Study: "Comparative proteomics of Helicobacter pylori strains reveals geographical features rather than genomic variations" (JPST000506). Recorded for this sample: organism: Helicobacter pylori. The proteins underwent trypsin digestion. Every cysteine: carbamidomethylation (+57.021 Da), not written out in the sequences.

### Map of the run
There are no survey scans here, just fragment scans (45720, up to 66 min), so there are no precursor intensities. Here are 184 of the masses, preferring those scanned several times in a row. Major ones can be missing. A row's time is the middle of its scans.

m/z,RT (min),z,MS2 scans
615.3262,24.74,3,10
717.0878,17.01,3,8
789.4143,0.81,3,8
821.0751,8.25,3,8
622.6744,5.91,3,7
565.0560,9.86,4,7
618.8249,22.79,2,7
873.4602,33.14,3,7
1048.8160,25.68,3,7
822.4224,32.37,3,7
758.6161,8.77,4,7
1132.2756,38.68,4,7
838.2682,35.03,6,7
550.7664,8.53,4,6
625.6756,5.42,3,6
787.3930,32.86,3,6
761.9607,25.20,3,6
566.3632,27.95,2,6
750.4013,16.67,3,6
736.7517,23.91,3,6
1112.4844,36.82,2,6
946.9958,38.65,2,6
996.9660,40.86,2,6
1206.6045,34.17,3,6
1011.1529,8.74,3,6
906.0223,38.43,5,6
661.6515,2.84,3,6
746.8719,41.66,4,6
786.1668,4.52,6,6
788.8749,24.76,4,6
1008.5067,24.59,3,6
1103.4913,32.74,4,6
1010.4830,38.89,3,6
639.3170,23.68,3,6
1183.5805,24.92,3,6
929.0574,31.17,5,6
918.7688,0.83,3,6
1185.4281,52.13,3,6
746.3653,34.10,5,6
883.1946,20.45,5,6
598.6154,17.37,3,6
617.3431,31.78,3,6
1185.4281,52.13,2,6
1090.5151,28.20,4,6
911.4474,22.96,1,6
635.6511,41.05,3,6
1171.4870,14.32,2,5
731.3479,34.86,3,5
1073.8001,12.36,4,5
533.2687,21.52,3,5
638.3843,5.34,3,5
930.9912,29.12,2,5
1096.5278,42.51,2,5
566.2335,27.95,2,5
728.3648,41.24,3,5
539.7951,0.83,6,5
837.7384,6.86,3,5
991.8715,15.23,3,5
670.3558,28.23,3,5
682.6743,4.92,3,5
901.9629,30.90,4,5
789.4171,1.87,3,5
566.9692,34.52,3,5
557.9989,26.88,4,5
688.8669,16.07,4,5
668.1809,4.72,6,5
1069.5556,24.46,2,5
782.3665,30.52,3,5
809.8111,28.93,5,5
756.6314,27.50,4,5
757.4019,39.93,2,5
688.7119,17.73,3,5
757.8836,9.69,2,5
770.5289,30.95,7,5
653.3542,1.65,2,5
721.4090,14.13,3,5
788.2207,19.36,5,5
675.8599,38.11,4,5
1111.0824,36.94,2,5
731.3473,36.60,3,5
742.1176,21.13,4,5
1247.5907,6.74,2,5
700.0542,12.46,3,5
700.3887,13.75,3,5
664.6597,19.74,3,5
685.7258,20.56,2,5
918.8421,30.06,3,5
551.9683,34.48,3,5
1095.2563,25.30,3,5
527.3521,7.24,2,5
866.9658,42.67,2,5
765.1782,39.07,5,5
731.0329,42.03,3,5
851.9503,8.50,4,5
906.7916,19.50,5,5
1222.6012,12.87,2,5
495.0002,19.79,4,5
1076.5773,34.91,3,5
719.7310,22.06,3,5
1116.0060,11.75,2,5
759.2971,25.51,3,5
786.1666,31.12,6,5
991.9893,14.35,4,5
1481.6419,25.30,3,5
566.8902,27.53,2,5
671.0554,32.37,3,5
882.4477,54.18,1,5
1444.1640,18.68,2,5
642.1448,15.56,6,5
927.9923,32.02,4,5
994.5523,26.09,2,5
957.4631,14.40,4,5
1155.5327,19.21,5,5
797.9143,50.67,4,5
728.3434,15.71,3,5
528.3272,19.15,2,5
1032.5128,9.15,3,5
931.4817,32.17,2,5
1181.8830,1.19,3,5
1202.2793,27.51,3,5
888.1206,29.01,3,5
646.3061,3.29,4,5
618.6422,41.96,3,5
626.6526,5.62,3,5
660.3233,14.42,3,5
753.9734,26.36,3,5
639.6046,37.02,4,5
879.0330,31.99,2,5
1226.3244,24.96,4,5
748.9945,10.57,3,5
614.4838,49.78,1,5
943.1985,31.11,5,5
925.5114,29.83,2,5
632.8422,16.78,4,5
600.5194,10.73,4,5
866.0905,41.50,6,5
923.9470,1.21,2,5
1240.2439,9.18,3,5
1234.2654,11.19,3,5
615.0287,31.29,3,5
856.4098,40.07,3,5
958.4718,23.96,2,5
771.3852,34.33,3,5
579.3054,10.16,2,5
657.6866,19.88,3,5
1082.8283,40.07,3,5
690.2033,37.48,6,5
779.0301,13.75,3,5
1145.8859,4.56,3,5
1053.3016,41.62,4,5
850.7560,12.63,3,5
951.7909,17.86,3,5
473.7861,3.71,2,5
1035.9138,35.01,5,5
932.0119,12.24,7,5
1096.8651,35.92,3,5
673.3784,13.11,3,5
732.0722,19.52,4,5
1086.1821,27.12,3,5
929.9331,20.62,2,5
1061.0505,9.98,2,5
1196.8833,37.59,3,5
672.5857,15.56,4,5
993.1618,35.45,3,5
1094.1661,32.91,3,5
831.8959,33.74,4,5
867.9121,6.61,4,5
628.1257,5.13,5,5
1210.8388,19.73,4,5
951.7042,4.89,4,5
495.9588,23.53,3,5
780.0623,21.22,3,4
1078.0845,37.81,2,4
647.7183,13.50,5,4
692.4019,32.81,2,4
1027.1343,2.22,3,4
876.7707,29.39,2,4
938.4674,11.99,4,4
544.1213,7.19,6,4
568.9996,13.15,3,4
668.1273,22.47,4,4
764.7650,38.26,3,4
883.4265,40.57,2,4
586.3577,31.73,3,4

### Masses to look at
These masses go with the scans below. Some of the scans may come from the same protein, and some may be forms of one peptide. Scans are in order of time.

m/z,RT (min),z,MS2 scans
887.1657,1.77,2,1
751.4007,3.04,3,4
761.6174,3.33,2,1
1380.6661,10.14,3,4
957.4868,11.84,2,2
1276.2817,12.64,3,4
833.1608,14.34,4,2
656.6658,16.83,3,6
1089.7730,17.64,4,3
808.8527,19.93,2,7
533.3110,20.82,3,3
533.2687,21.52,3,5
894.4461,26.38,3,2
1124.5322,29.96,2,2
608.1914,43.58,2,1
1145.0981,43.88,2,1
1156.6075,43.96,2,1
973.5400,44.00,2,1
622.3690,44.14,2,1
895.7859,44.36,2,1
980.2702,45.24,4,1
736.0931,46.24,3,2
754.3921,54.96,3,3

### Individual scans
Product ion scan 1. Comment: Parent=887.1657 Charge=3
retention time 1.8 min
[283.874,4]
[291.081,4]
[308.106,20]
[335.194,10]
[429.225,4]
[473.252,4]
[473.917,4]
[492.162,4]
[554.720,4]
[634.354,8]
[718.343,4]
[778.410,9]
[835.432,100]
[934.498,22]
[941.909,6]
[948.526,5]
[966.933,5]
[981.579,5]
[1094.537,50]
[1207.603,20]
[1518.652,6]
Peak identities: no assignments
Proposed sequence: VAILPIDRLSEPFESYIVGSIKGR
Posterior probability: 60%
Could also be: n/a
Source protein: Uncharacterized protein (C2R92_09165, A0A2T6SHT3), if the peptide is right

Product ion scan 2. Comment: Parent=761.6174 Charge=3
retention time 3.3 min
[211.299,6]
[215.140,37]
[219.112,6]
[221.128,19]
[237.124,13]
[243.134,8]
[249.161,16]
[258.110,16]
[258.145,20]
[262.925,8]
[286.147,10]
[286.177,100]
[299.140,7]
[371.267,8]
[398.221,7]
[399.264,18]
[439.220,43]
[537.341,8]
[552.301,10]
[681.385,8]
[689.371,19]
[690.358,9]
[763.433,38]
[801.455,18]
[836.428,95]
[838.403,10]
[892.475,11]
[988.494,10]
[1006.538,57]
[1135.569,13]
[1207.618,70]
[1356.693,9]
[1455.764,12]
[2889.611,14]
Peak identities: no assignments
Proposed sequence: unknown

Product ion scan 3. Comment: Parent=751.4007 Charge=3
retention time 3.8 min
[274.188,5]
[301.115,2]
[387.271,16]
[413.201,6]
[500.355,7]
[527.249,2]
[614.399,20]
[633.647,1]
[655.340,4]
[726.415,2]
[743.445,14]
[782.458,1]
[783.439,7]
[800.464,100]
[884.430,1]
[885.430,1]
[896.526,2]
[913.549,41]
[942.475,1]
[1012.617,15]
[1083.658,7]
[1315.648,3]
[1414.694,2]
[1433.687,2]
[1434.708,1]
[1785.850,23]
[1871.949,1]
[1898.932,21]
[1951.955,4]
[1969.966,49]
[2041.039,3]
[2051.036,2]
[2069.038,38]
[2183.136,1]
Peak identities: y9-NH3++ = 527.249, b13++ = 782.458, b12-NH3 = 1433.687, b12-NH3 13C = 1434.708
Proposed sequence: HISELGYIRLMHLEENVAK
Posterior probability: 60%
Could also be: n/a
Source protein: Lipooligosaccharide 5G8 epitope biosynthesis-associated protein (Lex2B) (BB451_05355, A0AB73QNG6), if the peptide is right

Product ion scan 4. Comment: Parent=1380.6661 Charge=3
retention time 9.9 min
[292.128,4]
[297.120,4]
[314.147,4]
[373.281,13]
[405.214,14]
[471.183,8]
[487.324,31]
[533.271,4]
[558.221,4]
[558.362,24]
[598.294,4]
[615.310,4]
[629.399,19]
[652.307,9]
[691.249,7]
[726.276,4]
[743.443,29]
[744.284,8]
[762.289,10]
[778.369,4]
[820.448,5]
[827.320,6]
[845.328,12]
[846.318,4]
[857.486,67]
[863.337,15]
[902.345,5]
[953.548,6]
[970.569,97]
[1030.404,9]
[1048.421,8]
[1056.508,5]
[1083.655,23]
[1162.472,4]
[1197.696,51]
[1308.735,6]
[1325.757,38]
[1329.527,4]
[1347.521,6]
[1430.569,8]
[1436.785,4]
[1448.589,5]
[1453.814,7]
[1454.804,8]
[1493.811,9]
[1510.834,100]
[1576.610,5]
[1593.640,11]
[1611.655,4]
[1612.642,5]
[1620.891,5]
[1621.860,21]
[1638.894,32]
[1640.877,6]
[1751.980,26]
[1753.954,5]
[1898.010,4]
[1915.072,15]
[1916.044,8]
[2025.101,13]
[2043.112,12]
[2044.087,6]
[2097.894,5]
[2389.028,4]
Peak identities: internal QY = 292.128, internal QGQ = 314.147, y3 = 373.281, internal IQY = 405.214, b6-H2O = 471.183, y4 = 487.324, internal QYLQ = 533.271, b7-H2O = 558.221, y5 = 558.362, y6 = 629.399, b8 = 691.249, y7 = 743.443, b9-H2O = 744.284, b9 = 762.289, b10-H2O = 845.328, b10-NH3 = 846.318, y8 = 857.486, b10 = 863.337, b11-H2O = 902.345, y9-NH3 = 953.548, y9 = 970.569, b12-H2O = 1030.404, b12 = 1048.421, y10 = 1083.655, b13 = 1162.472, y11 = 1197.696, y12-NH3 = 1308.735, y12 = 1325.757, b15-H2O = 1329.527, b16-H2O = 1430.569, y13-NH3 = 1436.785, b16 = 1448.589, y13 = 1453.814, y13 13C = 1454.804, y14-NH3 = 1493.811, y14 = 1510.834, b17-H2O = 1593.640, b17 = 1611.655, b17 13C = 1612.642, y15-NH3 = 1621.860, y15 = 1638.894, y16 = 1751.980, y17-NH3 = 1898.010, y18 = 2043.112, y18 13C = 2044.087, b22 = 2097.894, b24 = 2389.028
Proposed sequence: N[+0.9840]GASGTSDATGQNGQTYSQSAIQYLQGQQNILNNAANLLK
Posterior probability: 95%
Could also be: n/a
Source protein: Adhesin (alpA, A0PAQ8)

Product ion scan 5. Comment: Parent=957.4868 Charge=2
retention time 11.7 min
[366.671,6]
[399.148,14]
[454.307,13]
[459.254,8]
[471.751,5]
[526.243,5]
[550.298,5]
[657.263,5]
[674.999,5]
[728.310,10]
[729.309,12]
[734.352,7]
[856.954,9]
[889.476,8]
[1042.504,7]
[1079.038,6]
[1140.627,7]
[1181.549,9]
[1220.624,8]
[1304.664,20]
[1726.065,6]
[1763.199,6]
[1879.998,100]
Peak identities: no assignments
Proposed sequence: not identified

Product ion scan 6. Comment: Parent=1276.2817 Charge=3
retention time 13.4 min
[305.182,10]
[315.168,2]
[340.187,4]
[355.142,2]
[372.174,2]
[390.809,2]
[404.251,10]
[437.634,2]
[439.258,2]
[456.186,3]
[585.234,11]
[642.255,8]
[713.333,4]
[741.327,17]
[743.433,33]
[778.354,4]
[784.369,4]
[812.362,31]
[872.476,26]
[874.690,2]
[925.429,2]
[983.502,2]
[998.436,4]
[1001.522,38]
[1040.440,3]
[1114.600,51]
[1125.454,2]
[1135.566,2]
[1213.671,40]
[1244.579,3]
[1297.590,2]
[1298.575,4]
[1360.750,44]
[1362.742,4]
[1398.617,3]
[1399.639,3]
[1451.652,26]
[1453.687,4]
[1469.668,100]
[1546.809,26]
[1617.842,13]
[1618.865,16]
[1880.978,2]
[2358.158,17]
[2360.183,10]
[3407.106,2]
Peak identities: y3 = 305.182, b3 = 315.168, internal EPL = 340.187, internal PPC = 355.142, internal IEE = 372.174, y4 = 404.251, internal PLEV = 439.258, internal PPCT = 456.186, internal PPCTE = 585.234, internal PPCTEG = 642.255, y7 = 743.433, b6 = 778.354, y8 = 872.476, b7 = 925.429, y9-H2O = 983.502, y9 = 1001.522, b8 = 1040.440, y10 = 1114.600, y11 = 1213.671, b11 = 1297.590, b23-H2O++ = 1298.575, y12 = 1360.750, b12 = 1398.617, b12 13C = 1399.639, b13-H2O = 1451.652, b13 = 1469.668, y13 = 1546.809, y14 = 1617.842, y14 13C = 1618.865, y21 = 2358.158
Proposed sequence: SINYYHFN[+0.9840]GSLTAPPCTEGVAWFVIEEPLEVSAK
Posterior probability: 98%
Could also be: n/a
Source protein: carbonic anhydrase (cah, A0AAD1G3M6)

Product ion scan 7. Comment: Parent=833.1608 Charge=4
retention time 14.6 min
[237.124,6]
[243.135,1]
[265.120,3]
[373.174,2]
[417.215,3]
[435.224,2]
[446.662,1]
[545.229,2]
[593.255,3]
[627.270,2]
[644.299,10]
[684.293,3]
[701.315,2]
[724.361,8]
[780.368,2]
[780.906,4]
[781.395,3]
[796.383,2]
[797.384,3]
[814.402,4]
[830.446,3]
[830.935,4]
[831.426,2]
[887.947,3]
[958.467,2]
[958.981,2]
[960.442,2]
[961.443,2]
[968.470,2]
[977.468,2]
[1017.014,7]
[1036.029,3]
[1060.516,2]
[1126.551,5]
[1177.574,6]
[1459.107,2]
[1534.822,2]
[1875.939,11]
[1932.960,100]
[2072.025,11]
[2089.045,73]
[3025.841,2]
Peak identities: internal YT-CO = 237.124, internal YT = 265.120, internal VGTD = 373.174, y3 = 417.215, internal GLYT = 435.224, b5 = 545.229, b6-NH3 = 627.270, b6 = 644.299, b7-NH3 = 684.293, b7 = 701.315, y11++ = 724.361, y12++ = 780.906, y12++ 13C = 781.395, b8-H2O = 796.383, b8-NH3 = 797.384, b8 = 814.402, y13++ = 830.446, y13++ 13C = 830.935, y13++ 13C2 = 831.426, y14++ = 887.947, y16-NH3++ = 958.467, y16-NH3++ 13C = 958.981, b9-NH3 = 960.442, b9 = 977.468, y18-H2O++ = 1036.029, b10-H2O = 1060.516, y19++ = 1126.551, y15 = 1875.939, y16 = 1932.960, y18-NH3 = 2072.025, y18 = 2089.045
Proposed sequence: STQNNVGLYTYGVGTDVLYNIFSRSYQNR
Posterior probability: 99%
Could also be: n/a
Source protein: Adhesin (alpA, A0PAQ8)

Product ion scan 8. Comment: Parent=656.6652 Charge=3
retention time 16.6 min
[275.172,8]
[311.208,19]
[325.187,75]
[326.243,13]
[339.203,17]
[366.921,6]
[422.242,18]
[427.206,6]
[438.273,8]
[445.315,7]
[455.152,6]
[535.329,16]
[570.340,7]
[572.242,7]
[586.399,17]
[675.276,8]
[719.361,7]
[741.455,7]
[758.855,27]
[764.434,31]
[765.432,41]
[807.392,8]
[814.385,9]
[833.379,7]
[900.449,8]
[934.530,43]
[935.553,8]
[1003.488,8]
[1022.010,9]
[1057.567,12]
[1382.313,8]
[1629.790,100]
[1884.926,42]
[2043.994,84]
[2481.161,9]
Peak identities: y2 = 275.172, y5++ = 325.187, y4 = 535.329
Proposed sequence: VLM[+15.9949]DSGIDPIFDNFLQK
Posterior probability: 60%
Could also be: n/a
Source protein: Restriction endonuclease (BB468_00620, A0AB36S4G8), if the peptide is right

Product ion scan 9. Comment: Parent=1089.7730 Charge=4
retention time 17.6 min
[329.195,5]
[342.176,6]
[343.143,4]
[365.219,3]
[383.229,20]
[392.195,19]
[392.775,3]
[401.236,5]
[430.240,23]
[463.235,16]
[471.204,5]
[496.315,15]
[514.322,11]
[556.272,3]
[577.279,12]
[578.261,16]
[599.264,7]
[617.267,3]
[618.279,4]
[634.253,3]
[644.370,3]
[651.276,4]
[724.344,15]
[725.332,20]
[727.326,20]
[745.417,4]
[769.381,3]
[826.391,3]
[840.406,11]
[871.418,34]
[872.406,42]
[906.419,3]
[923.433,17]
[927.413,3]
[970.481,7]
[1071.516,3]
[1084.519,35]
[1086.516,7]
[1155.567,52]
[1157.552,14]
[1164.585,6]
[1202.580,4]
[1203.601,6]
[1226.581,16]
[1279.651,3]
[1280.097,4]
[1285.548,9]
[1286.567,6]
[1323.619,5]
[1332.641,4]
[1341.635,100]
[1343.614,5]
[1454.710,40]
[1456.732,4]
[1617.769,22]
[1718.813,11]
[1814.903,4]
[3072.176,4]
Peak identities: internal PNM = 343.143, b4-H2O = 383.229, y3 = 392.195, b4 = 401.236, y4 = 463.235, internal PNMQ = 471.204, b5-H2O = 496.315, b5 = 514.322, y5 = 577.279, internal PNMQQ = 599.264, y6 = 724.344, internal PNMQQQ = 727.326, y7 = 871.418, y8 = 970.481, y9 = 1084.519, y10 = 1155.567, b11 = 1164.585, b12-H2O = 1203.601, y11 = 1226.581, y12 = 1341.635, y13 = 1454.710, y14 = 1617.769, y15 = 1718.813, y16-NH3 = 1814.903
Proposed sequence: VLSTIGSQTNYGTNTNFPNMQQQLTYLN[+0.9840]AANVFFNAMNK
Posterior probability: 90%
Could also be: n/a
Source protein: Adhesin (alpA, A0PAQ8)

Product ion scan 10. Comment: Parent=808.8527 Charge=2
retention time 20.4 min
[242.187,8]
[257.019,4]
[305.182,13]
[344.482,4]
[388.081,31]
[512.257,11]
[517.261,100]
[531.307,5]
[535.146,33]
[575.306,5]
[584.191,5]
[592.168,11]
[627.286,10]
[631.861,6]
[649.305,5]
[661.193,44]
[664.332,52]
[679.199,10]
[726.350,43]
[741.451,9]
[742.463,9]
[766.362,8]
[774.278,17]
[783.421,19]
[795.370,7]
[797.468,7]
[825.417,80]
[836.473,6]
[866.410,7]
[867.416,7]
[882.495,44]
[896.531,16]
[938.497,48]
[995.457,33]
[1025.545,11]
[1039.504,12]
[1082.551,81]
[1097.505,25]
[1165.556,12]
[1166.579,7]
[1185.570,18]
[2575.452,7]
Peak identities: no assignments
Proposed sequence: no reliable match
Part of the spectrum fits: TLLKPDDVMDGVASM[+15.9949]IHEVGIEAMFPDGTK, 4+, precursor 808.89. Ions: y3 = 305.182, y5 = 517.261, y6 = 664.332, b7 = 783.421, y7 = 795.370, y8 = 866.410, b8 = 882.495, y9 = 995.457, y11 = 1165.556, b11 = 1185.570

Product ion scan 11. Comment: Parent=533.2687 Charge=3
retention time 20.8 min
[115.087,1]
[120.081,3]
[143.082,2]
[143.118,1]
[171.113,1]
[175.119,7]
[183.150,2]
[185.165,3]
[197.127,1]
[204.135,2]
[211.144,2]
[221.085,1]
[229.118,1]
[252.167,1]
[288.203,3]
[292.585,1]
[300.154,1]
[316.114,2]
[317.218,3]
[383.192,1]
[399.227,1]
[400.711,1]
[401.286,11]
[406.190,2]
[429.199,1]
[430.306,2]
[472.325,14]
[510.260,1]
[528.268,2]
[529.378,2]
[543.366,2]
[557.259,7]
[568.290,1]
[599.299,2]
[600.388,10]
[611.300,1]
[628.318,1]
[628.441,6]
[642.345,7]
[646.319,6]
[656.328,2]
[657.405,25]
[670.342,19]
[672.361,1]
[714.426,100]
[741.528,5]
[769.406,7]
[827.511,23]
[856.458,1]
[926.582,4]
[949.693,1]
Peak identities: F immonium = 120.081, a2 = 143.118, b2 = 171.113, y1 = 175.119, y5++ = 300.154, b5-NH3 = 557.259, y5 = 599.299
Proposed sequence: VASRCGGTLPGFGYR
Posterior probability: 60%
Could also be: n/a

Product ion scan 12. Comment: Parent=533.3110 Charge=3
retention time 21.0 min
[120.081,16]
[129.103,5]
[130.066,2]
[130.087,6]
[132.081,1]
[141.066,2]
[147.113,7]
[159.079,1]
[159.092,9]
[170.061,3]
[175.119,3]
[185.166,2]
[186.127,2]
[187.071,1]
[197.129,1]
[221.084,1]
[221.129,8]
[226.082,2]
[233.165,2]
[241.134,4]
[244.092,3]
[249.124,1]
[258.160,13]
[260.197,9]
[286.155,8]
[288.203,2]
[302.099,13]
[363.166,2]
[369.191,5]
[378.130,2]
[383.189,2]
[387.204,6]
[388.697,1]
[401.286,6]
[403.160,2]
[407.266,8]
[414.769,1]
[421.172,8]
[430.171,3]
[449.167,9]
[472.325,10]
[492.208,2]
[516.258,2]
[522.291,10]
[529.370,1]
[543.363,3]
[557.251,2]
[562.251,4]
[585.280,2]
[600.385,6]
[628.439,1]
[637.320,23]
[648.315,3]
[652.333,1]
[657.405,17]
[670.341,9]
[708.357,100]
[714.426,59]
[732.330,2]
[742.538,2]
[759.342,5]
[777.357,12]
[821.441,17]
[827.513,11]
Peak identities: no assignments
Proposed sequence: unknown

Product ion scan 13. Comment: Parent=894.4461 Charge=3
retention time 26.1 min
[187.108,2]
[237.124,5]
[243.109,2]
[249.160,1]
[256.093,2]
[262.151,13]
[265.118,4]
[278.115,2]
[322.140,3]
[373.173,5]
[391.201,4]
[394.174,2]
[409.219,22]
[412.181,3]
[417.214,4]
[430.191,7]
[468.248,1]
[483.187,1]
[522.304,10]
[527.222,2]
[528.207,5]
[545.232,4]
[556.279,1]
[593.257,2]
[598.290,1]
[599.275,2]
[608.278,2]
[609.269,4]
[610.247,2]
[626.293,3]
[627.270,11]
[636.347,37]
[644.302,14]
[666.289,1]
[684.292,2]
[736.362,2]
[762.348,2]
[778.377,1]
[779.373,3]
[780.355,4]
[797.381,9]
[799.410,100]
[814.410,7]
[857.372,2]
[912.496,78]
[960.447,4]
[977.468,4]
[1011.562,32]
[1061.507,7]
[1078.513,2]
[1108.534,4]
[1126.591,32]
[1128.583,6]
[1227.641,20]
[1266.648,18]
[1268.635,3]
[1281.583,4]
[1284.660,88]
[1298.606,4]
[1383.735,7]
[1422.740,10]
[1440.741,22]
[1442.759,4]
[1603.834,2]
Against scan 7, the neutral mass is about 648.30 Da lighter. The peaks in common include that scan's b5, b6, b8 and b9. Moved by the same mass: scan 7's y15 to 1227.641 (y10 here), y16 to 1284.660 (y11 here), y18 to 1440.741 (y13 here).
Peak identities: internal YT-CO = 237.124, internal QN = 243.109, y2 = 262.151, internal YT = 265.118, internal YN = 278.115, internal TYG = 322.140, internal VGTD = 373.173, internal LYN = 391.201, y3 = 409.219, y4 = 522.304, b5-H2O = 527.222, b5-NH3 = 528.207, b5 = 545.232, b6-H2O = 626.293, b6-NH3 = 627.270, y5 = 636.347, b6 = 644.302, b7-NH3 = 684.292, b8-NH3 = 797.381, y6 = 799.410, b8 = 814.410, y7 = 912.496, b9-NH3 = 960.447, b9 = 977.468, y8 = 1011.562, b10 = 1078.513, y9 = 1126.591, y10 = 1227.641, y11-H2O = 1266.648, b12-NH3 = 1281.583, y11 = 1284.660, b12 = 1298.606, y12 = 1383.735, y13-H2O = 1422.740, y13 = 1440.741
Proposed sequence: STQNNVGLYTYGVGTDVLYNIFSR
Posterior probability: 99%
Could also be: n/a
Source protein: Adhesin (alpA, A0PAQ8)

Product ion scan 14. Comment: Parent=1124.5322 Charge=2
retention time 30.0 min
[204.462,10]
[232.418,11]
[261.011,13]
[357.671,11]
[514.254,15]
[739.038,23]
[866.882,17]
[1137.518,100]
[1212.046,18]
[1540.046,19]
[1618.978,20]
Peak identities: no assignments
Proposed sequence: ELDTIEKFYGWNFNTENK
Posterior probability: 60%
Could also be: n/a
Source protein: Lipoprotein (AM496_05180, A0ABD4B5H2), if the peptide is right

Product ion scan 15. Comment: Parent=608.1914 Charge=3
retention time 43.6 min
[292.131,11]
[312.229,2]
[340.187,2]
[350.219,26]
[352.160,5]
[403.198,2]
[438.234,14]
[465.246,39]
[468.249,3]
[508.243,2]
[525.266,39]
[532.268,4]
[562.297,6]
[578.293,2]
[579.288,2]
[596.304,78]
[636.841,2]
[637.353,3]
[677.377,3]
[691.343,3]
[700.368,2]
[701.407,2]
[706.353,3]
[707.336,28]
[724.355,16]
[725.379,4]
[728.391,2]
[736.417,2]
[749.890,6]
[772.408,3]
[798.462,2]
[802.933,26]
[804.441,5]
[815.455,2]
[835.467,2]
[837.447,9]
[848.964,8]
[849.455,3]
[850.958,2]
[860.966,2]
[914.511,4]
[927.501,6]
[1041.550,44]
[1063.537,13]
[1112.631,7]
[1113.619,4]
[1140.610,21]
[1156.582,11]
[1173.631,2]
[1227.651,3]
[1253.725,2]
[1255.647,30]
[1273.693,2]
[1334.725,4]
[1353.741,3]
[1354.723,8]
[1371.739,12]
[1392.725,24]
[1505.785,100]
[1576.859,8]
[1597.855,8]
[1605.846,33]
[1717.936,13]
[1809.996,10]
Peak identities: no assignments
Proposed sequence: unidentified

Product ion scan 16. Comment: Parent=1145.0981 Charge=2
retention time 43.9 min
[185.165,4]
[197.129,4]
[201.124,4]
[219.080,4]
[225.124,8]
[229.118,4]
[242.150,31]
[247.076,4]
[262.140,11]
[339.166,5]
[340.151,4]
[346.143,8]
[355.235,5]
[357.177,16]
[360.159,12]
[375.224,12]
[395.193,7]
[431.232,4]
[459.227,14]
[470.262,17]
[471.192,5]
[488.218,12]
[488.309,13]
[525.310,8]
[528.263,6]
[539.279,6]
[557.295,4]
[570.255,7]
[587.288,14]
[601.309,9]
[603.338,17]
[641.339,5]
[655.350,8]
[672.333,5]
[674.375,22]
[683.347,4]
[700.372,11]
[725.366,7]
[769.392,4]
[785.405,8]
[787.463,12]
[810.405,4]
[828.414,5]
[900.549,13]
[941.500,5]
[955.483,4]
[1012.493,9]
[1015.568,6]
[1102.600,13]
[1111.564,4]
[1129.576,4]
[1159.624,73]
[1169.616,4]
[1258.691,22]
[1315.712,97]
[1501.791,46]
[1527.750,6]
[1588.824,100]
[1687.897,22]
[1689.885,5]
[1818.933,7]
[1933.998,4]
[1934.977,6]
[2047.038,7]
Peak identities: internal LD-CO = 201.124, internal DM-CO = 219.080, b2-NH3 = 225.124, internal LD = 229.118, b2 = 242.150, internal DM = 247.076, y2 = 262.140, internal DMV = 346.143, b3 = 355.235, internal QLD = 357.177, internal LDM = 360.159, y3 = 375.224, internal LDMV = 459.227, b4 = 470.262, internal QLDM = 488.218, y4 = 488.309, b5 = 601.309, y5 = 603.338, y6 = 674.375, b6-NH3 = 683.347, b6 = 700.372, b7-H2O = 769.392, y7 = 787.463, y8 = 900.549, b8-H2O = 955.483, b9-H2O = 1012.493, y9 = 1015.568, y10 = 1102.600, b10-H2O = 1111.564, b10 = 1129.576, y11 = 1159.624, y12 = 1258.691, y13 = 1315.712, y15 = 1588.824, y16 = 1687.897, y17 = 1818.933, y19 = 2047.038
Proposed sequence: IQLDMVSWGVGSDLLADIIDK selected as M+1
Posterior probability: 99%
Could also be: n/a
Source protein: Hop family outer membrane protein HopE (hopE, A0A0L0Q522)

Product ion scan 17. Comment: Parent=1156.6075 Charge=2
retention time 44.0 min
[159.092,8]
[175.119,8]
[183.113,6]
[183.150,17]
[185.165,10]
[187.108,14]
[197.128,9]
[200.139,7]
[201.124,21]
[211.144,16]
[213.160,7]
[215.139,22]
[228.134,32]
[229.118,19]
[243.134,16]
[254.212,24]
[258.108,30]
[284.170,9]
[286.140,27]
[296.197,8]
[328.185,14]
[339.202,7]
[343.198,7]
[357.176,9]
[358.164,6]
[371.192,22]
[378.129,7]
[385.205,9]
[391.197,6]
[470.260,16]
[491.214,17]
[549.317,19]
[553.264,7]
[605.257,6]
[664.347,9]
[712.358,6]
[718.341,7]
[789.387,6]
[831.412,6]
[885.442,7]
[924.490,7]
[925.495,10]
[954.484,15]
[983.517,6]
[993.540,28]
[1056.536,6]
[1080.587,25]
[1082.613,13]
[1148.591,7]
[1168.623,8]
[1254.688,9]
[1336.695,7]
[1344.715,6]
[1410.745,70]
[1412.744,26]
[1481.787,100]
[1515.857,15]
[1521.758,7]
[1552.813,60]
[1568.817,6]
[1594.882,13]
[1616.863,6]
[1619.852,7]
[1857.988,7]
Peak identities: a2 = 200.139, b2 = 228.134, internal DDF = 378.129, internal IDDF = 491.214, b5-H2O = 553.264, y6 = 712.358, b6 = 718.341, b7 = 831.412, b8-NH3 = 885.442, y8 = 954.484, y12 = 1410.745, y13 = 1481.787, y14 = 1594.882
Proposed sequence: LNIDDFIAPLFVIESDSYIK
Posterior probability: 90%
Could also be: n/a
Source protein: a variant or close relative of Delta-aminolevulinic acid dehydratase (hemB, P56074)

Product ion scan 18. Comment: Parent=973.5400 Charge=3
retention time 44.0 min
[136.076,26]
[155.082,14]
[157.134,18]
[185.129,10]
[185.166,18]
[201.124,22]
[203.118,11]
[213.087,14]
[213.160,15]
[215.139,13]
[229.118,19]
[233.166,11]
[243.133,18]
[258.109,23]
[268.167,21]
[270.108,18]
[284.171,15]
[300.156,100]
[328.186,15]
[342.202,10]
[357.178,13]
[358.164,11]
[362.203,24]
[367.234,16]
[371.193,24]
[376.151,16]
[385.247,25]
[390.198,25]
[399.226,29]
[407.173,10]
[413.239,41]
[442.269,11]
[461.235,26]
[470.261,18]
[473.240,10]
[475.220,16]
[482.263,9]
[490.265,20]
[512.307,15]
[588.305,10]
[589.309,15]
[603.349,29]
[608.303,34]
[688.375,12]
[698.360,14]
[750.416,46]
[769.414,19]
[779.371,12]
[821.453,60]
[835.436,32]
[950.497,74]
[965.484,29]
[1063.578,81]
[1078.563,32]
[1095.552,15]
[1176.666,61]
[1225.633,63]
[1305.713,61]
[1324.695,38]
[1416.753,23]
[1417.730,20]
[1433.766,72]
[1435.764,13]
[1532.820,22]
Peak identities: Y immonium = 136.076, b5++ = 300.156, b3 = 357.178, y7++ = 390.198, a4 = 442.269, internal PYSL = 461.235, b4 = 470.261, y9++ = 482.263, y11 = 1176.666, b22-H2O++ = 1225.633, y12 = 1305.713, y13-NH3 = 1416.753, y13 = 1433.766
Proposed sequence: REALENVLVPYSLKENVALLESVGFK selected as M+1
Posterior probability: 60%
Could also be: VALVARDIQGNQLYFVAVGALNVGKM[+15.9949]R (10%)
The evidence is split between these peptides.
Source protein: Carboxy-S-adenosyl-L-methionine synthase (cmoA, O25150), if the peptide is right

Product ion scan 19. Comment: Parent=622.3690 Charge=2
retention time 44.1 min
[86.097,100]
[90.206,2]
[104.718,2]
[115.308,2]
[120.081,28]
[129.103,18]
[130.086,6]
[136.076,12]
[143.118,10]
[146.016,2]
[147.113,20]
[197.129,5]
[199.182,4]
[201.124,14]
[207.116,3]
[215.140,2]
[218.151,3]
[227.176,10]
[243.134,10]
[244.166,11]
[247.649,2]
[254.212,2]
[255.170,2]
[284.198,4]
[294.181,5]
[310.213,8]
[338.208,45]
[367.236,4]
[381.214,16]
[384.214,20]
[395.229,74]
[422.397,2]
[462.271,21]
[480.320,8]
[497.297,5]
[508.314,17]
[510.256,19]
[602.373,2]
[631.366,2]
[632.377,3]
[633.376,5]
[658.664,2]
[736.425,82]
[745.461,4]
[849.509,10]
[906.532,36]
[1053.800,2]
Peak identities: L/I immonium = 86.097, F immonium = 120.081, y1-H2O = 129.103, y1-NH3 = 130.086, y1 = 147.113, a2 = 197.129, internal LL-CO = 199.182, b2-H2O = 207.116, internal LE-CO = 215.140, internal LL = 227.176, internal LE = 243.134, internal LLG = 284.198, y2 = 294.181, a3 = 310.213, b3 = 338.208, a4 = 367.236, y3 = 381.214, b4 = 395.229, a5 = 480.320, b5 = 508.314, y4 = 510.256, y6 = 736.425, y7 = 849.509, y8 = 906.532
Proposed sequence: [-17.0265]-QLLGLLLESFK
Posterior probability: 99%
Could also be: n/a
Source protein: Arginase (A0A6F8E8G8)

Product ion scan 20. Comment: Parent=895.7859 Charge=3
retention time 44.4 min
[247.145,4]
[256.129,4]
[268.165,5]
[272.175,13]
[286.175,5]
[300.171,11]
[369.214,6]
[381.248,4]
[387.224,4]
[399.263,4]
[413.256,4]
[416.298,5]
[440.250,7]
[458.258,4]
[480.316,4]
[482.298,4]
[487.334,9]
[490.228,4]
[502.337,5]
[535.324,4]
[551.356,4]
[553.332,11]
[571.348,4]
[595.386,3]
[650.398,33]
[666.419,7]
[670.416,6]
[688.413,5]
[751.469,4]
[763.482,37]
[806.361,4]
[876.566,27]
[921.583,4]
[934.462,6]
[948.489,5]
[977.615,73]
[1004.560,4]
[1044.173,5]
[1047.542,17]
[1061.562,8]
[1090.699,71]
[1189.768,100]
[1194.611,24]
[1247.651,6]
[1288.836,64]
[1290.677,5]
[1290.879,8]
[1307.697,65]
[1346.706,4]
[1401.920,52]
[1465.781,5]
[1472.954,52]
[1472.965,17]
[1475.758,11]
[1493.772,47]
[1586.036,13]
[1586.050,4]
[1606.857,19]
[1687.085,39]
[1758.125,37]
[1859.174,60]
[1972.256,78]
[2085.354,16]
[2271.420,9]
Peak identities: no assignments
Proposed sequence: unknown

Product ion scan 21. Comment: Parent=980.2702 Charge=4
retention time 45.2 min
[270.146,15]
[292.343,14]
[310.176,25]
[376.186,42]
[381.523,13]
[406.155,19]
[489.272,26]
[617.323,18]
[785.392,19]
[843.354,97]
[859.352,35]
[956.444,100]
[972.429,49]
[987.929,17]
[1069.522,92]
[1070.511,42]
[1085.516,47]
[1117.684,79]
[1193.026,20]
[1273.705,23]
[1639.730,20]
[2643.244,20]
Peak identities: y2 = 310.176, b3 = 376.186, b4 = 489.272, b5 = 617.323, y7 = 859.352, y8 = 972.429, y9 = 1085.516, b23++ = 1273.705
Proposed sequence: LDFLQSATGLILALFMIAHMFLVSSILISDEAM[+15.9949]YK
Posterior probability: 30%
Could also be: LDFLQSATGLILALFM[+15.9949]IAHMFLVSSILISDEAMYK (15%); LDFLQSATGLILALFMIAHM[+15.9949]FLVSSILISDEAMYK (15%)
Localization is not certain.
Source protein: Fumarate reductase cytochrome b subunit (frdC, O06912), if the peptide is right

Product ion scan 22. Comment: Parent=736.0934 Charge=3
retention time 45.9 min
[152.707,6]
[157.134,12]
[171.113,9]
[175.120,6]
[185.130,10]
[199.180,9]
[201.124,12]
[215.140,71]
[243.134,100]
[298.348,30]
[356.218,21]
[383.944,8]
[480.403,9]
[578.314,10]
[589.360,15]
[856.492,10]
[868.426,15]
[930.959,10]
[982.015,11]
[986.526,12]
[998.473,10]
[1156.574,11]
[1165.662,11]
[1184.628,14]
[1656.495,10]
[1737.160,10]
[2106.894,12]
Peak identities: no assignments
Proposed sequence: unassigned

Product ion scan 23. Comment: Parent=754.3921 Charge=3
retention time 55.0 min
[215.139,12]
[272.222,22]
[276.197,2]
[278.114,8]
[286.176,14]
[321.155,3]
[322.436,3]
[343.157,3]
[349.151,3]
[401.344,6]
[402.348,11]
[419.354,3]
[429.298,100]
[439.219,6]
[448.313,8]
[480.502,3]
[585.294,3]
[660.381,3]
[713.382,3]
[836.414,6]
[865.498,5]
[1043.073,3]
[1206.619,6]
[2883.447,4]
Peak identities: no assignments
Proposed sequence: HYIEWQIGYDVPIKDKEK
Posterior probability: 50%
Could also be: n/a
Source protein: Restriction endonuclease (BIZ48_05320, A0A1Q9J8X8), if the peptide is right

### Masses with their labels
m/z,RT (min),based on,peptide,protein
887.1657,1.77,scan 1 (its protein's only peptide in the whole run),VAILPIDRLSEPFESYIVGSIKGR (uncertain),"Uncharacterized protein (A0A2T6SHT3), if the peptide is right (rests on one peptide)"
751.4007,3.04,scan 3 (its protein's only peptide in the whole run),HISELGYIRLMHLEENVAK (uncertain),"Lipooligosaccharide 5G8 epitope biosynthesis-associated protein (Lex2B) (A0AB73QNG6), if the peptide is right (rests on one peptide)"
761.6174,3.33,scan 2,unknown,-
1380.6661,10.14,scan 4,N[+0.9840]GASGTSDATGQNGQTYSQSAIQYLQGQQNILNNAANLLK,alpA
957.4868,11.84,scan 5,unknown,-
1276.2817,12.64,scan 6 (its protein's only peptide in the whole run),SINYYHFN[+0.9840]GSLTAPPCTEGVAWFVIEEPLEVSAK,cah (rests on one peptide)
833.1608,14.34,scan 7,STQNNVGLYTYGVGTDVLYNIFSRSYQNR,alpA
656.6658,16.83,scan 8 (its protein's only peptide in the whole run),VLM[+15.9949]DSGIDPIFDNFLQK (uncertain),"Restriction endonuclease (A0AB36S4G8), if the peptide is right (rests on one peptide)"
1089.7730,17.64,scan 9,VLSTIGSQTNYGTNTNFPNMQQQLTYLN[+0.9840]AANVFFNAMNK,alpA
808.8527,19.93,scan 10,unknown,-
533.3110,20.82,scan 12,unknown,-
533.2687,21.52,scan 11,VASRCGGTLPGFGYR (uncertain),-
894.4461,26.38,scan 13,STQNNVGLYTYGVGTDVLYNIFSR,alpA
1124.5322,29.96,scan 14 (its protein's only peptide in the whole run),ELDTIEKFYGWNFNTENK (uncertain),"Lipoprotein (A0ABD4B5H2), if the peptide is right (rests on one peptide)"
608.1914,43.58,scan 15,unknown,-
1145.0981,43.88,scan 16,IQLDMVSWGVGSDLLADIIDK selected as M+1,hopE
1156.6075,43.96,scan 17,LNIDDFIAPLFVIESDSYIK,a variant or close relative of hemB
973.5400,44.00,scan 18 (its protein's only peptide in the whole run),REALENVLVPYSLKENVALLESVGFK selected as M+1 (uncertain),"cmoA, if the peptide is right (rests on one peptide)"
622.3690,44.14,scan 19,[-17.0265]-QLLGLLLESFK,Arginase (A0A6F8E8G8)
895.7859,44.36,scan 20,unknown,-
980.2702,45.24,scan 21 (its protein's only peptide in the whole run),LDFLQSATGLILALFMIAHMFLVSSILISDEAM[+15.9949]YK (only a guess),"frdC, if the peptide is right (rests on one peptide)"
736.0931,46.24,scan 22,unknown,-
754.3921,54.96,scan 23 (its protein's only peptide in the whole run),HYIEWQIGYDVPIKDKEK (uncertain),"Restriction endonuclease (A0A1Q9J8X8), if the peptide is right (rests on one peptide)"

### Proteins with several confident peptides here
- Scans 4, 7, 9 and 13: 4 peptides of Adhesin (alpA, A0PAQ8). These scans cover residues 148-186, 192-231 and 387-415 of its 517 residues.